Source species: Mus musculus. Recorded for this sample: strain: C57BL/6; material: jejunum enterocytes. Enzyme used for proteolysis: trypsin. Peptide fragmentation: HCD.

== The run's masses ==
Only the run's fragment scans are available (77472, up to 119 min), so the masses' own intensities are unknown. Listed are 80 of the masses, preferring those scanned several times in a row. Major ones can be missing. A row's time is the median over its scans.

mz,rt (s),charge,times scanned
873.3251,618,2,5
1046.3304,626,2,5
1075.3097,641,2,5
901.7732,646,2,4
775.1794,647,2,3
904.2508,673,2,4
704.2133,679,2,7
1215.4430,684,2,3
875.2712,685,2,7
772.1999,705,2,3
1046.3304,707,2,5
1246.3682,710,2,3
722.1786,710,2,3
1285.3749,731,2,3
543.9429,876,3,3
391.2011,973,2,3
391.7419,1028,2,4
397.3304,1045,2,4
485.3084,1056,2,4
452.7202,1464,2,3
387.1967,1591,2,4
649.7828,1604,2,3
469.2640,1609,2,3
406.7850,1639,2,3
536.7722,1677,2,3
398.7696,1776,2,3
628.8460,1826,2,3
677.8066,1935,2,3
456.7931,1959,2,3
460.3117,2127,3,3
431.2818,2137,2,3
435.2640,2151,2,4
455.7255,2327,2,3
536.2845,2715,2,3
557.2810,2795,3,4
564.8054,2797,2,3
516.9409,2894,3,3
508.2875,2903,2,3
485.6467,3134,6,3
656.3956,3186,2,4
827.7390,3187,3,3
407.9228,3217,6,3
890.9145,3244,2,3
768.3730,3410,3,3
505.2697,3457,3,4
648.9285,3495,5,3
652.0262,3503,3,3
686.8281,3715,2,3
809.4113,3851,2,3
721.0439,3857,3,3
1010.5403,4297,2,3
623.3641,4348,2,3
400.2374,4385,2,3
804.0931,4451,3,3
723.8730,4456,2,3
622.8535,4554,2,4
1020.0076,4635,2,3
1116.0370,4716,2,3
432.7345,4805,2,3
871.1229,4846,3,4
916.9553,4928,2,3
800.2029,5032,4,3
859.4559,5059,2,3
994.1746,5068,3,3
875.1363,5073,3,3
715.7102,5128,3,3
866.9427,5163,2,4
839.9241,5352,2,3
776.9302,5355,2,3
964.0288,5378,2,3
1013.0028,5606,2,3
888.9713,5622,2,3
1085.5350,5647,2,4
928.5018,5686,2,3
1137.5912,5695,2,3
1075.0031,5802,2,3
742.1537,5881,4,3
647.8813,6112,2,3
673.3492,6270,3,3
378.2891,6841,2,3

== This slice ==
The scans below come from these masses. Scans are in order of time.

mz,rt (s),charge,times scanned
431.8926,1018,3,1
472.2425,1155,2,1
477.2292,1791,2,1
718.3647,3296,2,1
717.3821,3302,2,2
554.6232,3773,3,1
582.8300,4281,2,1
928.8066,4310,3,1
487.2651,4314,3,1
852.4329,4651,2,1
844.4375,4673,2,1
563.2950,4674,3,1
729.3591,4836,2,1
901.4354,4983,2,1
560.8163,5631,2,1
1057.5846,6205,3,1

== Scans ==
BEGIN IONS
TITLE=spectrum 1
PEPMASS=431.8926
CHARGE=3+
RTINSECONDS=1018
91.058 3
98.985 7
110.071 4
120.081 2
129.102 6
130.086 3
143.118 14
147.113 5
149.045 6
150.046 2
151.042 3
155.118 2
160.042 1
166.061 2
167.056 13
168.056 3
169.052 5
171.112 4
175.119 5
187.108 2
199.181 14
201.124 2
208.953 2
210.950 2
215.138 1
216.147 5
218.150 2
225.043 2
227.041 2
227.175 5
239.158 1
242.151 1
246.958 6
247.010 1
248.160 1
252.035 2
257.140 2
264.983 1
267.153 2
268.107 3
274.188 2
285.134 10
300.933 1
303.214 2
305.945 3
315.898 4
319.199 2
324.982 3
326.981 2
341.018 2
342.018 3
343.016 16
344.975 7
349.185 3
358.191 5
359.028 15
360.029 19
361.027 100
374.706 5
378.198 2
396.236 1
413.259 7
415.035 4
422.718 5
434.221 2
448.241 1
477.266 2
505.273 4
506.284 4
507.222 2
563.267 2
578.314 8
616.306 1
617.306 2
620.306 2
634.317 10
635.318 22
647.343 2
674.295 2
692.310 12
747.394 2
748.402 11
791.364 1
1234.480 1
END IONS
Fragment ions: none
Suggested sequence: not identified

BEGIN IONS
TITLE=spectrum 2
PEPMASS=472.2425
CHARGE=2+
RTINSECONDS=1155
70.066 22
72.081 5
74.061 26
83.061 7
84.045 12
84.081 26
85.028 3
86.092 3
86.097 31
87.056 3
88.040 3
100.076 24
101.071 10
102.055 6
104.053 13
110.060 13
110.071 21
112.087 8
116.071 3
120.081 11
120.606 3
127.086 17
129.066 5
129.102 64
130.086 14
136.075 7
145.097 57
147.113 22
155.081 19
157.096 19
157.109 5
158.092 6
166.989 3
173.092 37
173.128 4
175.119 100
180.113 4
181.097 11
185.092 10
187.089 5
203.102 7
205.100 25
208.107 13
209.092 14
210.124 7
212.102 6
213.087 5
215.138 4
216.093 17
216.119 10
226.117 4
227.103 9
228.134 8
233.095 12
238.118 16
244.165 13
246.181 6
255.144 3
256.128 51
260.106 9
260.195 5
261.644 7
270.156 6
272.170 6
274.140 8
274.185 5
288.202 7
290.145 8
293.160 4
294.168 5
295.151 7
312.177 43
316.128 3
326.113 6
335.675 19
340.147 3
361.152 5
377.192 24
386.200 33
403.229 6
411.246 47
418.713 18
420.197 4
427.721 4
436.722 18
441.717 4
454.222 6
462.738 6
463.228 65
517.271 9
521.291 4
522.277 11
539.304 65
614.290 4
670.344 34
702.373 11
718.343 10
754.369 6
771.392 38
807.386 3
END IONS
Fragment ions: y_1 +R 175.119, y_2 +H 312.177, y_3 +V 411.246, y_4 +Q 539.304, y_4++ 270.156, y_5 +M 670.344, y_5++ 335.675, y_6 +T 771.392, y_6++ 386.200, y_7++ +T 436.722, b_2 +AT 173.092, b_3 +T 274.140, y_1-H2O 157.109, y_1-NH3 158.092, y_2-H2O 294.168, y_2-NH3 295.151, y_4-H2O 521.291, y_4-NH3 522.277, y_4-NH3++ 261.644, y_6-NH3 754.369, y_6-H2O++ 377.192, y_7-H2O++ 427.721, b_2-H2O 155.081, b_3-H2O 256.128, b_6-H2O 614.290, a_2 145.097, internal TT-H2O 185.092, internal TT 203.102, internal TM-CO 205.100, internal QV 228.134, internal TM 233.095, internal MQ 260.106, internal TMQ 361.152, Imm-V 72.081, Imm-T 74.061, Imm-Q-NH3 84.045, Imm-Q 101.071, Imm-M 104.053, Imm-H 110.071, Imm-R-NH3 112.087
Suggested sequence: ATTMQVHR
Estimated confidence: 0.99
Close rivals: none found

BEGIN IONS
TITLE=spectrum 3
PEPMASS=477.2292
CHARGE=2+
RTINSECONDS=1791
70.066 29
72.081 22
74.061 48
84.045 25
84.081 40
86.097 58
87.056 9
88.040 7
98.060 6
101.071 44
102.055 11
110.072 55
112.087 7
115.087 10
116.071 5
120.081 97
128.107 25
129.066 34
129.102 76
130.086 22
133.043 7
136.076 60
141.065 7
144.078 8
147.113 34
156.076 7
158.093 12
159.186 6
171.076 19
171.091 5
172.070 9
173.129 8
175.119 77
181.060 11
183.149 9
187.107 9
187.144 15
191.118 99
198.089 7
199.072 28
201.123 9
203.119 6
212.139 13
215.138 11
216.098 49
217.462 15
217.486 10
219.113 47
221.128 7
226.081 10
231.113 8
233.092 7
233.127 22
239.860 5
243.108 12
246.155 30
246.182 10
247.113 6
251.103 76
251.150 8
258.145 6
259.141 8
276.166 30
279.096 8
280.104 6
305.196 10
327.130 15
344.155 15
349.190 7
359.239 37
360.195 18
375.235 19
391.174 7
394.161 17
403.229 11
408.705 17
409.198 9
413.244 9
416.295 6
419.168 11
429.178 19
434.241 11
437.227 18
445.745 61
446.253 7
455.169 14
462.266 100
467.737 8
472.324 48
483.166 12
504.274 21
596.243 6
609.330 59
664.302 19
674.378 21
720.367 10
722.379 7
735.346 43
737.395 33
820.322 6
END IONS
Fragment ions: y_1 +R 175.119, y_3 +VE 403.229, y_4 +T 504.274, y_5 +C(+57.02) 664.302, y_6 +A 735.346, b_2 +AF 219.113, y_1-NH3 158.093, a_2 191.118, Imm-V 72.081, Imm-T 74.061, Imm-E-H2O 84.045, Imm-E 102.055, Imm-R-NH3 112.087, Imm-F 120.081, Imm-C(cam) 133.043
Suggested sequence: AFAC(+57.02)TVER
Estimated confidence: 0.80
Close rivals: other 0.20
Probably mixed in: TNQFSVTR, charge 2, m/z 476.75; its peaks: b_2 216.098, y_2 276.166, b_3 344.155, y_3 375.235, y_4 462.266, y_5 609.330, y_6 737.395

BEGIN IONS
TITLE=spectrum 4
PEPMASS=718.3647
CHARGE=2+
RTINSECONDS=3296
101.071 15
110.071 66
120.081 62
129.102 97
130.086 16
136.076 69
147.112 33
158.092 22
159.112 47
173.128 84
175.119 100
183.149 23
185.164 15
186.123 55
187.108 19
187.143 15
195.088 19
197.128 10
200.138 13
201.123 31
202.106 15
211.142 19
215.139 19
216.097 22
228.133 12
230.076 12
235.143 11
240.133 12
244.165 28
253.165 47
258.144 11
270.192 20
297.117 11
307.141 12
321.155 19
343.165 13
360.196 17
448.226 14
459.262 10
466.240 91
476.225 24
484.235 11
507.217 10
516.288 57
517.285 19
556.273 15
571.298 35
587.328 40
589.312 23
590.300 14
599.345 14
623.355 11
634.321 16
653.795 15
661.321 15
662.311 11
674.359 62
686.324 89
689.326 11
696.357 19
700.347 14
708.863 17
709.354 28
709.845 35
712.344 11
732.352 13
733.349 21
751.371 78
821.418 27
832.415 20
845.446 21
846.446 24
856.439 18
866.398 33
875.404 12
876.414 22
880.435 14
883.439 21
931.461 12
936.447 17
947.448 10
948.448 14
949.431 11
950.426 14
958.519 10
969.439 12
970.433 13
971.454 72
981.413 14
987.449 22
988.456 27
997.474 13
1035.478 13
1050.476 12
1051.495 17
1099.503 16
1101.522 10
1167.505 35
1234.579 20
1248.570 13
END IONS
Fragment ions: none
Suggested sequence: unidentified
Some peaks fit a peptide that may have been co-isolated: IRWDDGLDQYR, charge 2, m/z 718.85; its peaks: y_1 175.119, b_2 270.192, y_3 466.240, b_4 571.298, b_5 686.324, y_6 751.371, y_7 866.398, b_8 971.454, y_9 1167.505

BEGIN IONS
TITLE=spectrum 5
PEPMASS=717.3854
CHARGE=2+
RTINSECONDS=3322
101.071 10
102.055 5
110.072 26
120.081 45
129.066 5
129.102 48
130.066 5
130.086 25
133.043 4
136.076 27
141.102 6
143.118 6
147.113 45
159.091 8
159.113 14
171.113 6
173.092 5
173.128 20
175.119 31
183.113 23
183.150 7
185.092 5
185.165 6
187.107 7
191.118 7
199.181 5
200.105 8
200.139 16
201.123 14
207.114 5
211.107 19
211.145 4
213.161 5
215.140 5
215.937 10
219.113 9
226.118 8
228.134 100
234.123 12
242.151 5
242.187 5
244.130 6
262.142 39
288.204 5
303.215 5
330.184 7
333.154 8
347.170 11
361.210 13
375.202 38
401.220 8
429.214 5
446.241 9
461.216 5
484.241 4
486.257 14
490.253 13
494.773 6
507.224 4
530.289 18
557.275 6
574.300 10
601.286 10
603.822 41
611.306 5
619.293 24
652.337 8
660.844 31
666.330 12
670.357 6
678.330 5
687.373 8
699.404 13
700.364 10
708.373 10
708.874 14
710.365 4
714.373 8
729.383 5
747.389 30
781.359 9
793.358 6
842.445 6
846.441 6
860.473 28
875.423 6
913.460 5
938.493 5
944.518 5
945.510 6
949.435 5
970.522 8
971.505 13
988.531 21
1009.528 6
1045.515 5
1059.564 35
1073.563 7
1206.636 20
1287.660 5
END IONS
Fragment ions: y_1 +K 147.113, y_2 +D 262.142, y_3 +V 361.210, y_4 +E 490.253, y_5 +E 619.293, y_6 +K 747.389, y_7 +L 860.473, y_8 +Q 988.531, y_8++ 494.773, y_9 +A 1059.564, y_9++ 530.289, y_10 +F 1206.636, y_10++ 603.822, y_11++ +N 660.844, b_2 +LN 228.134, b_3 +F 375.202, b_4 +A 446.241, b_5 +Q 574.300, b_8 +LKE 944.518, b_9 +E 1073.563, b_11 +VD 1287.660, y_1-H2O 129.102, y_1-NH3 130.086, y_2-H2O 244.130, y_5-H2O 601.286, y_6-H2O 729.383, y_8-H2O 970.522, y_8-NH3 971.505, y_8-NH3++ 486.257, y_11-NH3++ 652.337, b_2-NH3 211.107, b_4-NH3 429.214, b_5-NH3 557.275, b_6-NH3 670.357, a_2 200.139, prec-NH3++ 708.874, internal FA-CO 191.118, internal AQ 200.105, internal FA 219.113, internal QL 242.151, internal LK 242.187, internal NFA 333.154, internal FAQ 347.170, internal NFAQ 461.216, Imm-Q 101.071, Imm-E 102.055, Imm-F 120.081
Suggested sequence: LNFAQLKEEVDK
Estimated confidence: 0.99
Close rivals: none found

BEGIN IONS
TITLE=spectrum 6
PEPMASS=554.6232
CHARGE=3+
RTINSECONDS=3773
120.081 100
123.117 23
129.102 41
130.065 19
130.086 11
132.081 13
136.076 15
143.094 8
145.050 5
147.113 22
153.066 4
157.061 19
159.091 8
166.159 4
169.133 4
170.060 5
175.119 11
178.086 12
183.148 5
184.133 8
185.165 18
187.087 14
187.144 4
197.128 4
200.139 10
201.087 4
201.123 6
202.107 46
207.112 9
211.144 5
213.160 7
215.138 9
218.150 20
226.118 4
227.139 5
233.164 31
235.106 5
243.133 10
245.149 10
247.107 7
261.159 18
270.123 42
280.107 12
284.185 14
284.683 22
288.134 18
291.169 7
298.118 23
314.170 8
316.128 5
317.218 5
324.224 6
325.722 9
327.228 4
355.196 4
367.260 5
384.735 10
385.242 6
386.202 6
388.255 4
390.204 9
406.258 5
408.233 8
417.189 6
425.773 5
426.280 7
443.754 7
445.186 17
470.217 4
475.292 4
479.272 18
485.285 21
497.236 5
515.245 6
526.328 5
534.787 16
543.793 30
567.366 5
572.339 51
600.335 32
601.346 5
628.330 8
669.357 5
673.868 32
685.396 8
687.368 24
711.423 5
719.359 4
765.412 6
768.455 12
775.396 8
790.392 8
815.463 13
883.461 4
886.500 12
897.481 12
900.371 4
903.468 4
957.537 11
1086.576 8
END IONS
Fragment ions: y_1 +K 147.113, y_2 +A 218.150, y_3 +V 317.218, y_4 +A 388.255, y_5 +S 475.292, y_6 +P 572.339, y_7 +D 687.368, y_8 +K 815.463, y_8++ 408.233, y_9 +A 886.500, y_9++ 443.754, y_10 +A 957.537, y_10++ 479.272, y_11 +E 1086.576, y_11++ 543.793, y_12++ +L 600.335, y_13++ +F 673.868, b_2 +EW 316.128, y_1-H2O 129.102, y_1-NH3 130.086, y_2-H2O 200.139, y_2-NH3 201.123, y_7-H2O 669.357, y_11-H2O++ 534.787, b_2-H2O 298.118, b_3-H2O 445.186, a_2 288.134, internal EA 201.087, internal LE-CO 215.138, internal FL-CO 233.164, internal LE 243.133, internal FL 261.159, internal LEA 314.170, internal PSAV 355.196, internal AAKD 386.202, internal FLE 390.204, Imm-F 120.081, Imm-W 159.091
Suggested sequence: EWFLEAAKDPSAVAK
Estimated confidence: 0.99
Close rivals: none found

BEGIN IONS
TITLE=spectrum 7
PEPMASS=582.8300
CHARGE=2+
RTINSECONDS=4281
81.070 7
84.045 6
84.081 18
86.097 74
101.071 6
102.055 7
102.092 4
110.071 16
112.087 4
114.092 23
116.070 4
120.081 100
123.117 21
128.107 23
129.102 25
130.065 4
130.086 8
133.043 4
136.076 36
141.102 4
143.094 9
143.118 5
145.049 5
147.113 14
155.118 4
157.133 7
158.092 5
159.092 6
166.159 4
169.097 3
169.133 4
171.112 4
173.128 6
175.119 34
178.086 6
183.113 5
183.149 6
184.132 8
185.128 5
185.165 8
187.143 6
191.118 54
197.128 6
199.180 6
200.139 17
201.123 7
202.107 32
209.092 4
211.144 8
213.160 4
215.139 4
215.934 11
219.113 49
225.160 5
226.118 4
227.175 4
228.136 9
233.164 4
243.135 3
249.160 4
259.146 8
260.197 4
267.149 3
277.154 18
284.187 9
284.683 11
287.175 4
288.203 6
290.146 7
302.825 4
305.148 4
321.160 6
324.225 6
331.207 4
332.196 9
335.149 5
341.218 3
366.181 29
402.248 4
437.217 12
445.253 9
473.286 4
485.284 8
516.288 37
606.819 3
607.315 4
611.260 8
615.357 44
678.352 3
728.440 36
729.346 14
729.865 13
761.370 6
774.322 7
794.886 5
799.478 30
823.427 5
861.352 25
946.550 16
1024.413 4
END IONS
Fragment ions: y_1 +R 175.119, y_3 +GV 331.207, y_4 +N 445.253, y_5 +A 516.288, y_6 +V 615.357, y_7 +L 728.440, y_8 +A 799.478, y_9 +F 946.550, b_2 +AF 219.113, b_3 +F 366.181, b_4 +A 437.217, y_1-NH3 158.092, a_2 191.118, internal VA-CO 143.118, internal AL-CO 157.133, internal VA 171.112, internal AL 185.128, internal LV-CO 185.165, internal LV 213.160, internal FAL 332.196, Imm-L/I 86.097, Imm-R-NH3 112.087, Imm-F 120.081
Suggested sequence: AFFALVANGVR
Estimated confidence: 0.99
Close rivals: none found

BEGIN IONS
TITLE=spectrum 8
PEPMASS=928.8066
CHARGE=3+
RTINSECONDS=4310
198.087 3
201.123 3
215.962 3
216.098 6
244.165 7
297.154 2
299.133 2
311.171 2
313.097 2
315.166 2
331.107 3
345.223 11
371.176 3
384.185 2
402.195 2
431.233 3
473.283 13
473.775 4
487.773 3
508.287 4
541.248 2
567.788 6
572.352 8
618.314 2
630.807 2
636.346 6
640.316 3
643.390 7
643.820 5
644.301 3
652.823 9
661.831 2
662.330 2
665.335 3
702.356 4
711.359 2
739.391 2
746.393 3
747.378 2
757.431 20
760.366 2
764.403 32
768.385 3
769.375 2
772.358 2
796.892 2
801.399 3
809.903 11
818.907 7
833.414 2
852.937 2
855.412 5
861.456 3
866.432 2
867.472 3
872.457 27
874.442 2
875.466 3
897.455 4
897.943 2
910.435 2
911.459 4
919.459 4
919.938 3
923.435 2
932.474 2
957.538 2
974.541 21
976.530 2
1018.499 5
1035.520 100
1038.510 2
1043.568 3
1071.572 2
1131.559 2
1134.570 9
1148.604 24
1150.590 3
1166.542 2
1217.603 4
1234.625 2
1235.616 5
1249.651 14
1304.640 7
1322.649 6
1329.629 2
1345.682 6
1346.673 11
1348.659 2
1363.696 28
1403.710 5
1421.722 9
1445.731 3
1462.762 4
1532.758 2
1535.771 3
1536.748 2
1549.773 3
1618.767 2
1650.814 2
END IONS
Fragment ions: y_3 +GLR 345.223, y_4 +Q 473.283, y_5 +V 572.352, y_6 +A 643.390, y_7 +N 757.431, y_8 +D 872.457, y_9 +Y 1035.520, y_10 +I 1148.604, y_11 +T 1249.651, y_12 +N 1363.696, y_13 +V 1462.762, b_2 +VT 201.123, b_5 +GLH 508.287, b_6 +Q 636.346, b_7 +Q 764.403, b_8 +P 861.456, b_8++ 431.233, b_9 +L 974.541, b_9++ 487.773, b_10 +C(+57.02) 1134.570, b_10++ 567.788, b_11 +T 1235.616, b_11++ 618.314, b_12 +S 1322.649, b_12++ 661.831, b_13 +V 1421.722, b_13++ 711.359, b_14 +N 1535.771, b_14++ 768.385, b_15++ +T 818.907, y_9-NH3 1018.499, y_12-H2O 1345.682, y_12-NH3 1346.673, y_13-NH3 1445.731, y_14-NH3 1532.758, b_7-H2O 746.393, b_7-NH3 747.378, b_11-H2O 1217.603, b_12-H2O 1304.640, b_12-H2O++ 652.823, b_13-H2O 1403.710, b_13-H2O++ 702.356, b_15-H2O++ 809.903, internal NT-H2O 198.087, internal NT 216.098, internal VNT-H2O 297.154, internal VNT 315.166, internal PLC(+57.02) 371.176, internal TSVN 402.195, b_12++ iso1 662.330
Suggested sequence: VTGLHQQPLC(+57.02)TSVNTIYDNAVQGLR
Estimated confidence: 0.99
Close rivals: none found

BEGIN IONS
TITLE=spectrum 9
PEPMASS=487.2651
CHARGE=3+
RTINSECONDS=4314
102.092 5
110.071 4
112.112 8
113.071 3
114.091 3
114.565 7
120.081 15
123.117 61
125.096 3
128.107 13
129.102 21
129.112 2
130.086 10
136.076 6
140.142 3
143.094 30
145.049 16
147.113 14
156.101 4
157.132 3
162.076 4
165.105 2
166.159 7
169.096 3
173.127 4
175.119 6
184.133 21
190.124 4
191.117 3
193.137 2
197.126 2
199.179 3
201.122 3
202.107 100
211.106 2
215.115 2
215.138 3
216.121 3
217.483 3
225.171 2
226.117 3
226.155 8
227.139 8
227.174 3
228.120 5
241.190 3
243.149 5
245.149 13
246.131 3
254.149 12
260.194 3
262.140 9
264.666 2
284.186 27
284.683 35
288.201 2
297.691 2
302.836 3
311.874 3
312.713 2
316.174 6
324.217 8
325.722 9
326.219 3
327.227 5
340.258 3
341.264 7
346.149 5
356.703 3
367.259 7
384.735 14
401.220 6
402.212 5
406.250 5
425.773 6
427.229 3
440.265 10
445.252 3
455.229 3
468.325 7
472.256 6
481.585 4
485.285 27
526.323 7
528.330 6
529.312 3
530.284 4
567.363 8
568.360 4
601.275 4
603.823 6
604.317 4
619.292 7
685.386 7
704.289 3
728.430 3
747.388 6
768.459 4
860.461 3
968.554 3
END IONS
Against scan 5, the neutral mass is about 26.02 Da heavier. Recurring here: scan 5's y_1, y_2, y_5, y_6, y_7, y_9++ and y_10++. Moved by the same mass: that scan's b_2 to 254.149, b_3 to 401.220, b_4 to 472.256.
Fragment ions: y_1 +K 147.113, y_2 +D 262.140, y_5 +EEV 619.292, y_6 +K 747.388, y_7 +L 860.461, y_9++ +AQ 530.284, y_10++ +F 603.823, b_2 +(+26.02)-LN 254.149, b_3 +F 401.220, b_4 +A 472.256, y_1-H2O 129.102, y_1-NH3 130.086, y_5-H2O 601.275, b_4-NH3 455.229, a_1 112.112, a_2 226.155, prec-NH3+++ 481.585, Imm-F 120.081
Suggested sequence: (+26.02)-LNFAQLKEEVDK
Estimated confidence: 0.70
Close rivals: other 0.30

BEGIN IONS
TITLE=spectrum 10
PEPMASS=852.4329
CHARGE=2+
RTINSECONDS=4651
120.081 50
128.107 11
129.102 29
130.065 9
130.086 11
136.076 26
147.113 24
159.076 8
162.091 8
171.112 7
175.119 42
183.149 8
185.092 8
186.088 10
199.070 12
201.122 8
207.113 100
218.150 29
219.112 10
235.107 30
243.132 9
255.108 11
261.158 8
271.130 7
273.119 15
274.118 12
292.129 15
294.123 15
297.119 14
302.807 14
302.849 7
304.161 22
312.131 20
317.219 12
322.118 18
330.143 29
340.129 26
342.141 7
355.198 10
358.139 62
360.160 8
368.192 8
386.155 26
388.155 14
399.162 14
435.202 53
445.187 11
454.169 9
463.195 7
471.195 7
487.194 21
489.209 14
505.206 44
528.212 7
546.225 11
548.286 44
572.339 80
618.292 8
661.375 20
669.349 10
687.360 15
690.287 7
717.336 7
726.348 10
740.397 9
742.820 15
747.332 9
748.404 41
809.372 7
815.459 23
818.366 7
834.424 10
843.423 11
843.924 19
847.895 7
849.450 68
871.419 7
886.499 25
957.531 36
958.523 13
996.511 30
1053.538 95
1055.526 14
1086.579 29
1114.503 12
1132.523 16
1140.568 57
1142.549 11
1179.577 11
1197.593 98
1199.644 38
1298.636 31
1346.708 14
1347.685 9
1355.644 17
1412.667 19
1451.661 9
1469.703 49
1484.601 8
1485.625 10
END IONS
Relative to scan 6, the neutral mass is about 42.00 Da heavier. The peaks in common include that scan's y_2, y_3, y_6, y_7, y_8, y_9, y_10 and y_11. Moved by the same mass: scan 6's b_2 to 358.139.
Fragment ions: y_1 +K 147.113, y_2 +A 218.150, y_3 +V 317.219, y_6 +PSA 572.339, y_7 +D 687.360, y_8 +K 815.459, y_9 +A 886.499, y_10 +A 957.531, y_11 +E 1086.579, y_12 +L 1199.644, y_13 +F 1346.708, b_2 +(+42.01)-EW 358.139, b_3 +F 505.206, b_4 +L 618.292, b_5 +E 747.332, b_6 +A 818.366, b_9 +AKD 1132.523, y_1-H2O 129.102, y_1-NH3 130.086, y_2-NH3 201.122, y_7-H2O 669.349, b_2-H2O 340.129, b_3-H2O 487.194, b_9-H2O 1114.503, b_13-NH3 1469.703, a_2 330.143, prec-H2O++ 843.423, prec-NH3++ 843.924, internal PSAV 355.198, Imm-F 120.081
Suggested sequence: (+42.01)-EWFLEAAKDPSAVAK
Estimated confidence: 0.80
Close rivals: other 0.20

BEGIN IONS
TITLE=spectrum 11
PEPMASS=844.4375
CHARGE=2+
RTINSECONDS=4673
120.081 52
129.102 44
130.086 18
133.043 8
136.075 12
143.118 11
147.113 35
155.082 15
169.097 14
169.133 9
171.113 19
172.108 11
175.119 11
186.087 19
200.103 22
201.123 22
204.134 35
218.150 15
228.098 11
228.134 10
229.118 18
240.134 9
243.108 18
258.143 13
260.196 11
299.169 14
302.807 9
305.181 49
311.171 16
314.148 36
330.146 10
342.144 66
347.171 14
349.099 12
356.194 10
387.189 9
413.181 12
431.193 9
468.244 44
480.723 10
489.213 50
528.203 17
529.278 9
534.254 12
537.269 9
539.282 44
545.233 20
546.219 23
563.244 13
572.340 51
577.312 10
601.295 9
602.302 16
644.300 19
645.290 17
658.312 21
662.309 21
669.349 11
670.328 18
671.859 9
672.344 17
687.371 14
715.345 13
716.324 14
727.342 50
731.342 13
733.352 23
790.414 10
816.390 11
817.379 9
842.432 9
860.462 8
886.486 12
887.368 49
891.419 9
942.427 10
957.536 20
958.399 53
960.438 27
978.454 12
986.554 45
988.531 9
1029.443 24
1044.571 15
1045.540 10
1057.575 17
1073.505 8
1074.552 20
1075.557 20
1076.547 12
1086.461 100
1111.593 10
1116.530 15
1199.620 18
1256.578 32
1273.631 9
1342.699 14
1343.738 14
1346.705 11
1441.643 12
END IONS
Against scan 6, this peptide measures about 26.01 Da heavier. Recurring here: scan 6's y_1, y_2, y_6, y_7, y_9 and y_10. Moved by the same mass: that scan's b_2 to 342.144.
Fragment ions: y_1 +K 147.113, y_2 +A 218.150, y_6 572.340, y_7 +D 687.371, y_9 +AK 886.486, y_10 +A 957.536, y_13 +FLE 1346.705, b_2 +(+26.02)-EW 342.144, b_3 +F 489.213, b_4 +L 602.302, b_5 +E 731.342, b_9 1116.530, y_1-H2O 129.102, y_1-NH3 130.086, y_2-NH3 201.123, y_7-H2O 669.349, y_7-NH3 670.328, b_13-NH3++ 727.342, a_2 314.148, internal SAV-H2O 240.134, internal SAV 258.143, Imm-F 120.081
Suggested sequence: (+26.02)-EWFLEAAKDPSAVAK
Estimated confidence: 0.90
Close rivals: none found

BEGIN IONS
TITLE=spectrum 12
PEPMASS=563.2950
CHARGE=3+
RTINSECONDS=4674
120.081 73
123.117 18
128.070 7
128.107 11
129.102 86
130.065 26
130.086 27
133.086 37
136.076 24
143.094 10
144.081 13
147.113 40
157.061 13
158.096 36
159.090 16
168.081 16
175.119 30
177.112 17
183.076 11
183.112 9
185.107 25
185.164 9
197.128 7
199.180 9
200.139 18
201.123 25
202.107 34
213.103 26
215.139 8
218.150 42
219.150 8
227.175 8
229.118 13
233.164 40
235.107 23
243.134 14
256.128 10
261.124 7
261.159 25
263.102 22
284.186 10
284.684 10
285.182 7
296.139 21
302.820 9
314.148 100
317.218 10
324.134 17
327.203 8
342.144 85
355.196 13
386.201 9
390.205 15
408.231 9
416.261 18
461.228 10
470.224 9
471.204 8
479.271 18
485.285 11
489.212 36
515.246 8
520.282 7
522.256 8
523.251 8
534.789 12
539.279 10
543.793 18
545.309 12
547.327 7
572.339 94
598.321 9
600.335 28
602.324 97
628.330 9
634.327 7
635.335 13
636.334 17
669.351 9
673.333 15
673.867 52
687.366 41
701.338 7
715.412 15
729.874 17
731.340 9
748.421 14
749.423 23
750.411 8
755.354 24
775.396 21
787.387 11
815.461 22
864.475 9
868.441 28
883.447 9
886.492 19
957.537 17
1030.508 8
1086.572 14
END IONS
The same neutral mass as scan 11, in a different charge state and at about the same time. Shared peaks include that scan's b_3, b_5, y_1, y_2, y_6, y_7, y_9 and y_10.
Fragment ions: y_1 +K 147.113, y_2 +A 218.150, y_3 +V 317.218, y_6 +PSA 572.339, y_7 +D 687.366, y_8 +K 815.461, y_8++ 408.231, y_9 +A 886.492, y_10 +A 957.537, y_10++ 479.271, y_11 +E 1086.572, y_11++ 543.793, y_12++ +L 600.335, y_13++ +F 673.867, b_2 +(+26.02)-EW 342.144, b_3 +F 489.212, b_5 +LE 731.340, y_1-H2O 129.102, y_1-NH3 130.086, y_2-H2O 200.139, y_2-NH3 201.123, y_7-H2O 669.351, y_11-H2O++ 534.789, b_2-H2O 324.134, b_3-H2O 471.204, a_1 128.070, a_2 314.148, internal LE-CO 215.139, internal FL-CO 233.164, internal LE 243.134, internal PSA 256.128, internal FL 261.159, internal PSAV 355.196, internal AAKD 386.201, internal FLE 390.205, Imm-F 120.081, Imm-W 159.090
Suggested sequence: (+26.02)-EWFLEAAKDPSAVAK
Estimated confidence: 0.85
Close rivals: other 0.15

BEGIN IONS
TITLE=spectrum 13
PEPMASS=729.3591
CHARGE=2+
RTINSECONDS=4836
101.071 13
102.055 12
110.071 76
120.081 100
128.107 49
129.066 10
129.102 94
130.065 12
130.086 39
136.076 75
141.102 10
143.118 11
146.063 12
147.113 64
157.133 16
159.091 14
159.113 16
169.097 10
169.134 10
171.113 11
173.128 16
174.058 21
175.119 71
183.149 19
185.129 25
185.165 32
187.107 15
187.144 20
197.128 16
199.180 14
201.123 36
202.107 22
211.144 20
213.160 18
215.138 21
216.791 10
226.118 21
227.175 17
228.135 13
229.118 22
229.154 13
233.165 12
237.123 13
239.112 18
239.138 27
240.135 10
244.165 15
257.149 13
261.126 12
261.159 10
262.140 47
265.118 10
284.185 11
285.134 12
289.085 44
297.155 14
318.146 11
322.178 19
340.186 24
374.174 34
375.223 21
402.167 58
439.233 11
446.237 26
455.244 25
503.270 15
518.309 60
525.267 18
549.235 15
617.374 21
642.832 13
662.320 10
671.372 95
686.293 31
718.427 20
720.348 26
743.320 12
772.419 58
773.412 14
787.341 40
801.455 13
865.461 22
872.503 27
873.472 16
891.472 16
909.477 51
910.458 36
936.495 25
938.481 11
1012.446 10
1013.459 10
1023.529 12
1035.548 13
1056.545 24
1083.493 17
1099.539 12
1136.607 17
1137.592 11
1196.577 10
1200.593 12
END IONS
Fragment ions: y_1 +K 147.113, y_2 +D 262.140, y_3 +L 375.223, y_7 671.372, y_8 +T 772.419, y_9 +H 909.477, y_9++ 455.244, y_10 +F 1056.545, y_12++ +DL 642.832, b_1 +(+42.01)-M 174.058, b_2 +D 289.085, b_3 +L 402.167, b_4 +F 549.235, b_5 +H 686.293, b_6 +T 787.341, b_9 +PAG 1012.446, b_10 +A 1083.493, b_11 +L 1196.577, y_1-H2O 129.102, y_1-NH3 130.086, y_9-H2O 891.472, y_9-H2O++ 446.237, a_1 146.063, a_3 374.174, prec-H2O++ 720.348, internal AG-CO 101.071, internal AG 129.066, internal PA-CO 141.102, internal AL-CO 157.133, internal PA 169.097, internal AL 185.129, internal DL-CO 201.123, internal PAG 226.118, internal DL 229.118, internal LF-CO 233.165, internal HT 239.112, internal LF 261.159, internal FH 285.134, internal PAGA 297.155, internal PAGALD 525.267, Imm-H 110.071, Imm-F 120.081
Suggested sequence: (+42.01)-MDLFHTPAGALDK
Estimated confidence: 0.99
Close rivals: none found

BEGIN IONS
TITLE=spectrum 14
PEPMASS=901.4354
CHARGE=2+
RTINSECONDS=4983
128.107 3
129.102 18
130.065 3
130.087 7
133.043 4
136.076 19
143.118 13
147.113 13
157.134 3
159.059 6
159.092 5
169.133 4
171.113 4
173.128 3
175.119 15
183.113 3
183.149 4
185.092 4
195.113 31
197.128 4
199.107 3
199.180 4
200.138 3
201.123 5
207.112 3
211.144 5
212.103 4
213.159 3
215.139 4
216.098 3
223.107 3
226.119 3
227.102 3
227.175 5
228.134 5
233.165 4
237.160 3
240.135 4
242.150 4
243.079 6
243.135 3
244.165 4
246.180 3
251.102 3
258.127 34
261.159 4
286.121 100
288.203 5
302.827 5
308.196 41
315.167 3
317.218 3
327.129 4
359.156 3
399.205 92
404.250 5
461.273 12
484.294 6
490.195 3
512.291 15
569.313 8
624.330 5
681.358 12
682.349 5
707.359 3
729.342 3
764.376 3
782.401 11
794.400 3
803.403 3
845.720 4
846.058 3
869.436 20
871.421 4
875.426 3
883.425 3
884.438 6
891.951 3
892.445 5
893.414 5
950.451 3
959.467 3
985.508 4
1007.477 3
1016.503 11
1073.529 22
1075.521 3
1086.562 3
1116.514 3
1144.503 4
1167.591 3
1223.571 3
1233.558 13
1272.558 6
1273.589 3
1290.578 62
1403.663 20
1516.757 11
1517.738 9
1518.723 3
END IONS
Fragment ions: y_1 +K 147.113, y_2 +V 246.180, y_3 +A 317.218, y_4 +S 404.250, y_5 +G 461.273, y_6 +Y 624.330, y_7 +G 681.358, y_8 +T 782.401, y_9 +S 869.436, y_10 +F 1016.503, y_11 +G 1073.529, y_12 +C(+57.02) 1233.558, y_13 +G 1290.578, y_14 +I 1403.663, y_15 +L 1516.757, b_2 +(+26.02)-VC(+57.02) 286.121, b_3 +L 399.205, b_4 +I 512.291, b_5 +G 569.313, b_6 +C(+57.02) 729.342, y_1-H2O 129.102, y_1-NH3 130.087, y_13-H2O 1272.558, a_2 258.127, a_4 484.294, internal IG-CO 143.118, internal IG 171.113, internal LI-CO 199.180, internal GSA 216.098, internal LI 227.175, internal GSAV 315.167, Imm-C(cam) 133.043, Imm-Y 136.076
Suggested sequence: (+26.02)-VC(+57.02)LIGC(+57.02)GFSTGYGSAVK
Estimated confidence: 0.90
Close rivals: none found

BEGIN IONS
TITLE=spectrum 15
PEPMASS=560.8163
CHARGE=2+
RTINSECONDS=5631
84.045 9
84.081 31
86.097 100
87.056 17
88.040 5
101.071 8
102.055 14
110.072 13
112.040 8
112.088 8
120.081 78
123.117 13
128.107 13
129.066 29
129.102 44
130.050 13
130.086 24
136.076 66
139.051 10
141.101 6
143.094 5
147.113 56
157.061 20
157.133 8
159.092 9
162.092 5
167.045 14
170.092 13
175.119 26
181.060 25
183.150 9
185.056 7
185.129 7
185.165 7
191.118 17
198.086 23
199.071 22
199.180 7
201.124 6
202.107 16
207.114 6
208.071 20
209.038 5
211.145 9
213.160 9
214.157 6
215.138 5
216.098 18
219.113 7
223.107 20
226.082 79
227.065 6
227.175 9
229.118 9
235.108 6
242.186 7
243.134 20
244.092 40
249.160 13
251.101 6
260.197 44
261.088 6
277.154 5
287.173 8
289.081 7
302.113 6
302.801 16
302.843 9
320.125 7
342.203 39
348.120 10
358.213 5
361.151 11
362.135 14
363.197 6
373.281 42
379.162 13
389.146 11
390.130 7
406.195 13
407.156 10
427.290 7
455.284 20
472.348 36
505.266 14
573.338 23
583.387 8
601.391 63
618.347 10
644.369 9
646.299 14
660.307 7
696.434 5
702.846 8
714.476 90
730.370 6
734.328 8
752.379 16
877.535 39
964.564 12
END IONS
Fragment ions: y_1 +K 147.113, y_2 +L 260.197, y_3 +L 373.281, y_4 +V 472.348, y_5 +E 601.391, y_6 +L 714.476, y_7 +Y 877.535, y_8 +S 964.564, b_1 +(+42.01)-N 157.061, b_2 +S 244.092, b_3 +Y 407.156, y_1-H2O 129.102, y_1-NH3 130.086, y_2-H2O 242.186, y_5-H2O 583.387, b_2-H2O 226.082, b_2-NH3 227.065, b_3-H2O 389.146, b_3-NH3 390.130, a_1 129.066, a_2 216.098, a_3 379.162, internal VL-CO 185.165, internal LL-CO 199.180, internal EV-CO 201.124, internal VL 213.160, internal LE-CO 215.138, internal SY-CO 223.107, internal LL 227.175, internal EV 229.118, internal LE 243.134, internal YL-CO 249.160, internal SY 251.101, internal YL 277.154, internal LEV 342.203, internal YLE 406.195, internal LEVL 455.284, internal YLEV 505.266, Imm-E-H2O 84.045, Imm-K-NH3 84.081, Imm-L/I 86.097, Imm-N 87.056, Imm-E 102.055, Imm-Y 136.076
Suggested sequence: (+42.01)-NSYLEVLLK
Estimated confidence: 0.90
Close rivals: none found

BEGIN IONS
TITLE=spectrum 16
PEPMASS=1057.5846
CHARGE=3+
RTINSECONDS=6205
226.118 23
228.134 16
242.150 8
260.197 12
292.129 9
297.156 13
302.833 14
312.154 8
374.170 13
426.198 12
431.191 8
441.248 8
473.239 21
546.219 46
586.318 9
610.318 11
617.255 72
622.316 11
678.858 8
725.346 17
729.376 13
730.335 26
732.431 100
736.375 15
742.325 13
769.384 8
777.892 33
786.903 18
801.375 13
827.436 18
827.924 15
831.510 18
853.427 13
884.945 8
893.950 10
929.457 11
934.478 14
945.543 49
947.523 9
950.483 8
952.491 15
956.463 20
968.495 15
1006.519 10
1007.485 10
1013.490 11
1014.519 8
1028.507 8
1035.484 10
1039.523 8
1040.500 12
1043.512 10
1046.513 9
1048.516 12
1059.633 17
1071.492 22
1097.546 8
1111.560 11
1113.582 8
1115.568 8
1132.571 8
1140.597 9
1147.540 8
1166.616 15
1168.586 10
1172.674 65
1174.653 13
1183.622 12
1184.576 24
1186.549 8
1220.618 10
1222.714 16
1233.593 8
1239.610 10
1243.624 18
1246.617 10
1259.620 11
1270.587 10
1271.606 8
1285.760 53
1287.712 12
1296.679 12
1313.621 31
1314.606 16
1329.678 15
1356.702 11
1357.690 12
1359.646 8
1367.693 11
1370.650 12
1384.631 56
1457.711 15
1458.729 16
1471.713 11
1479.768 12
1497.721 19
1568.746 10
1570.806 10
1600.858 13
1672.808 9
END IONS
Fragment ions: y_2 +IK 260.197, y_6 732.431, y_7 +V 831.510, y_8 +N 945.543, y_10 +NL 1172.674, y_11 +I 1285.760, b_12 1329.678, b_13++ +Q 729.376, b_16++ +IDT 893.950, b_20++ 1113.582, b_6-H2O 622.316, b_16-H2O++ 884.945, b_17-H2O++ 934.478, internal PQA 297.156, internal PFE 374.170, internal PQAE 426.198, internal NLNV 441.248, internal VPFE 473.239, internal PQAEAL 610.318
Suggested sequence: TLPQAEALDKVYQIDTVINLNVPFEVIK
Estimated confidence: 0.90
Close rivals: none found

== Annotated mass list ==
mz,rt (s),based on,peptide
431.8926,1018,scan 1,unassigned
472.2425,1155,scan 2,ATTMQVHR
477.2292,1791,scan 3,AFAC(+57.02)TVER (uncertain)
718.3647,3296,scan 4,unassigned
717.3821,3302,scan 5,LNFAQLKEEVDK
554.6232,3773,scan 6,EWFLEAAKDPSAVAK
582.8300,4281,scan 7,AFFALVANGVR
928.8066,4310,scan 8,VTGLHQQPLC(+57.02)TSVNTIYDNAVQGLR
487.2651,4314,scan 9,(+26.02)-LNFAQLKEEVDK (uncertain)
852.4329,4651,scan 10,(+42.01)-EWFLEAAKDPSAVAK (uncertain)
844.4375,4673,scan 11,(+26.02)-EWFLEAAKDPSAVAK
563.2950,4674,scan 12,(+26.02)-EWFLEAAKDPSAVAK
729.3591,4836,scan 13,(+42.01)-MDLFHTPAGALDK
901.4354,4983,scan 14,(+26.02)-VC(+57.02)LIGC(+57.02)GFSTGYGSAVK
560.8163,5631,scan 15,(+42.01)-NSYLEVLLK
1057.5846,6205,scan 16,TLPQAEALDKVYQIDTVINLNVPFEVIK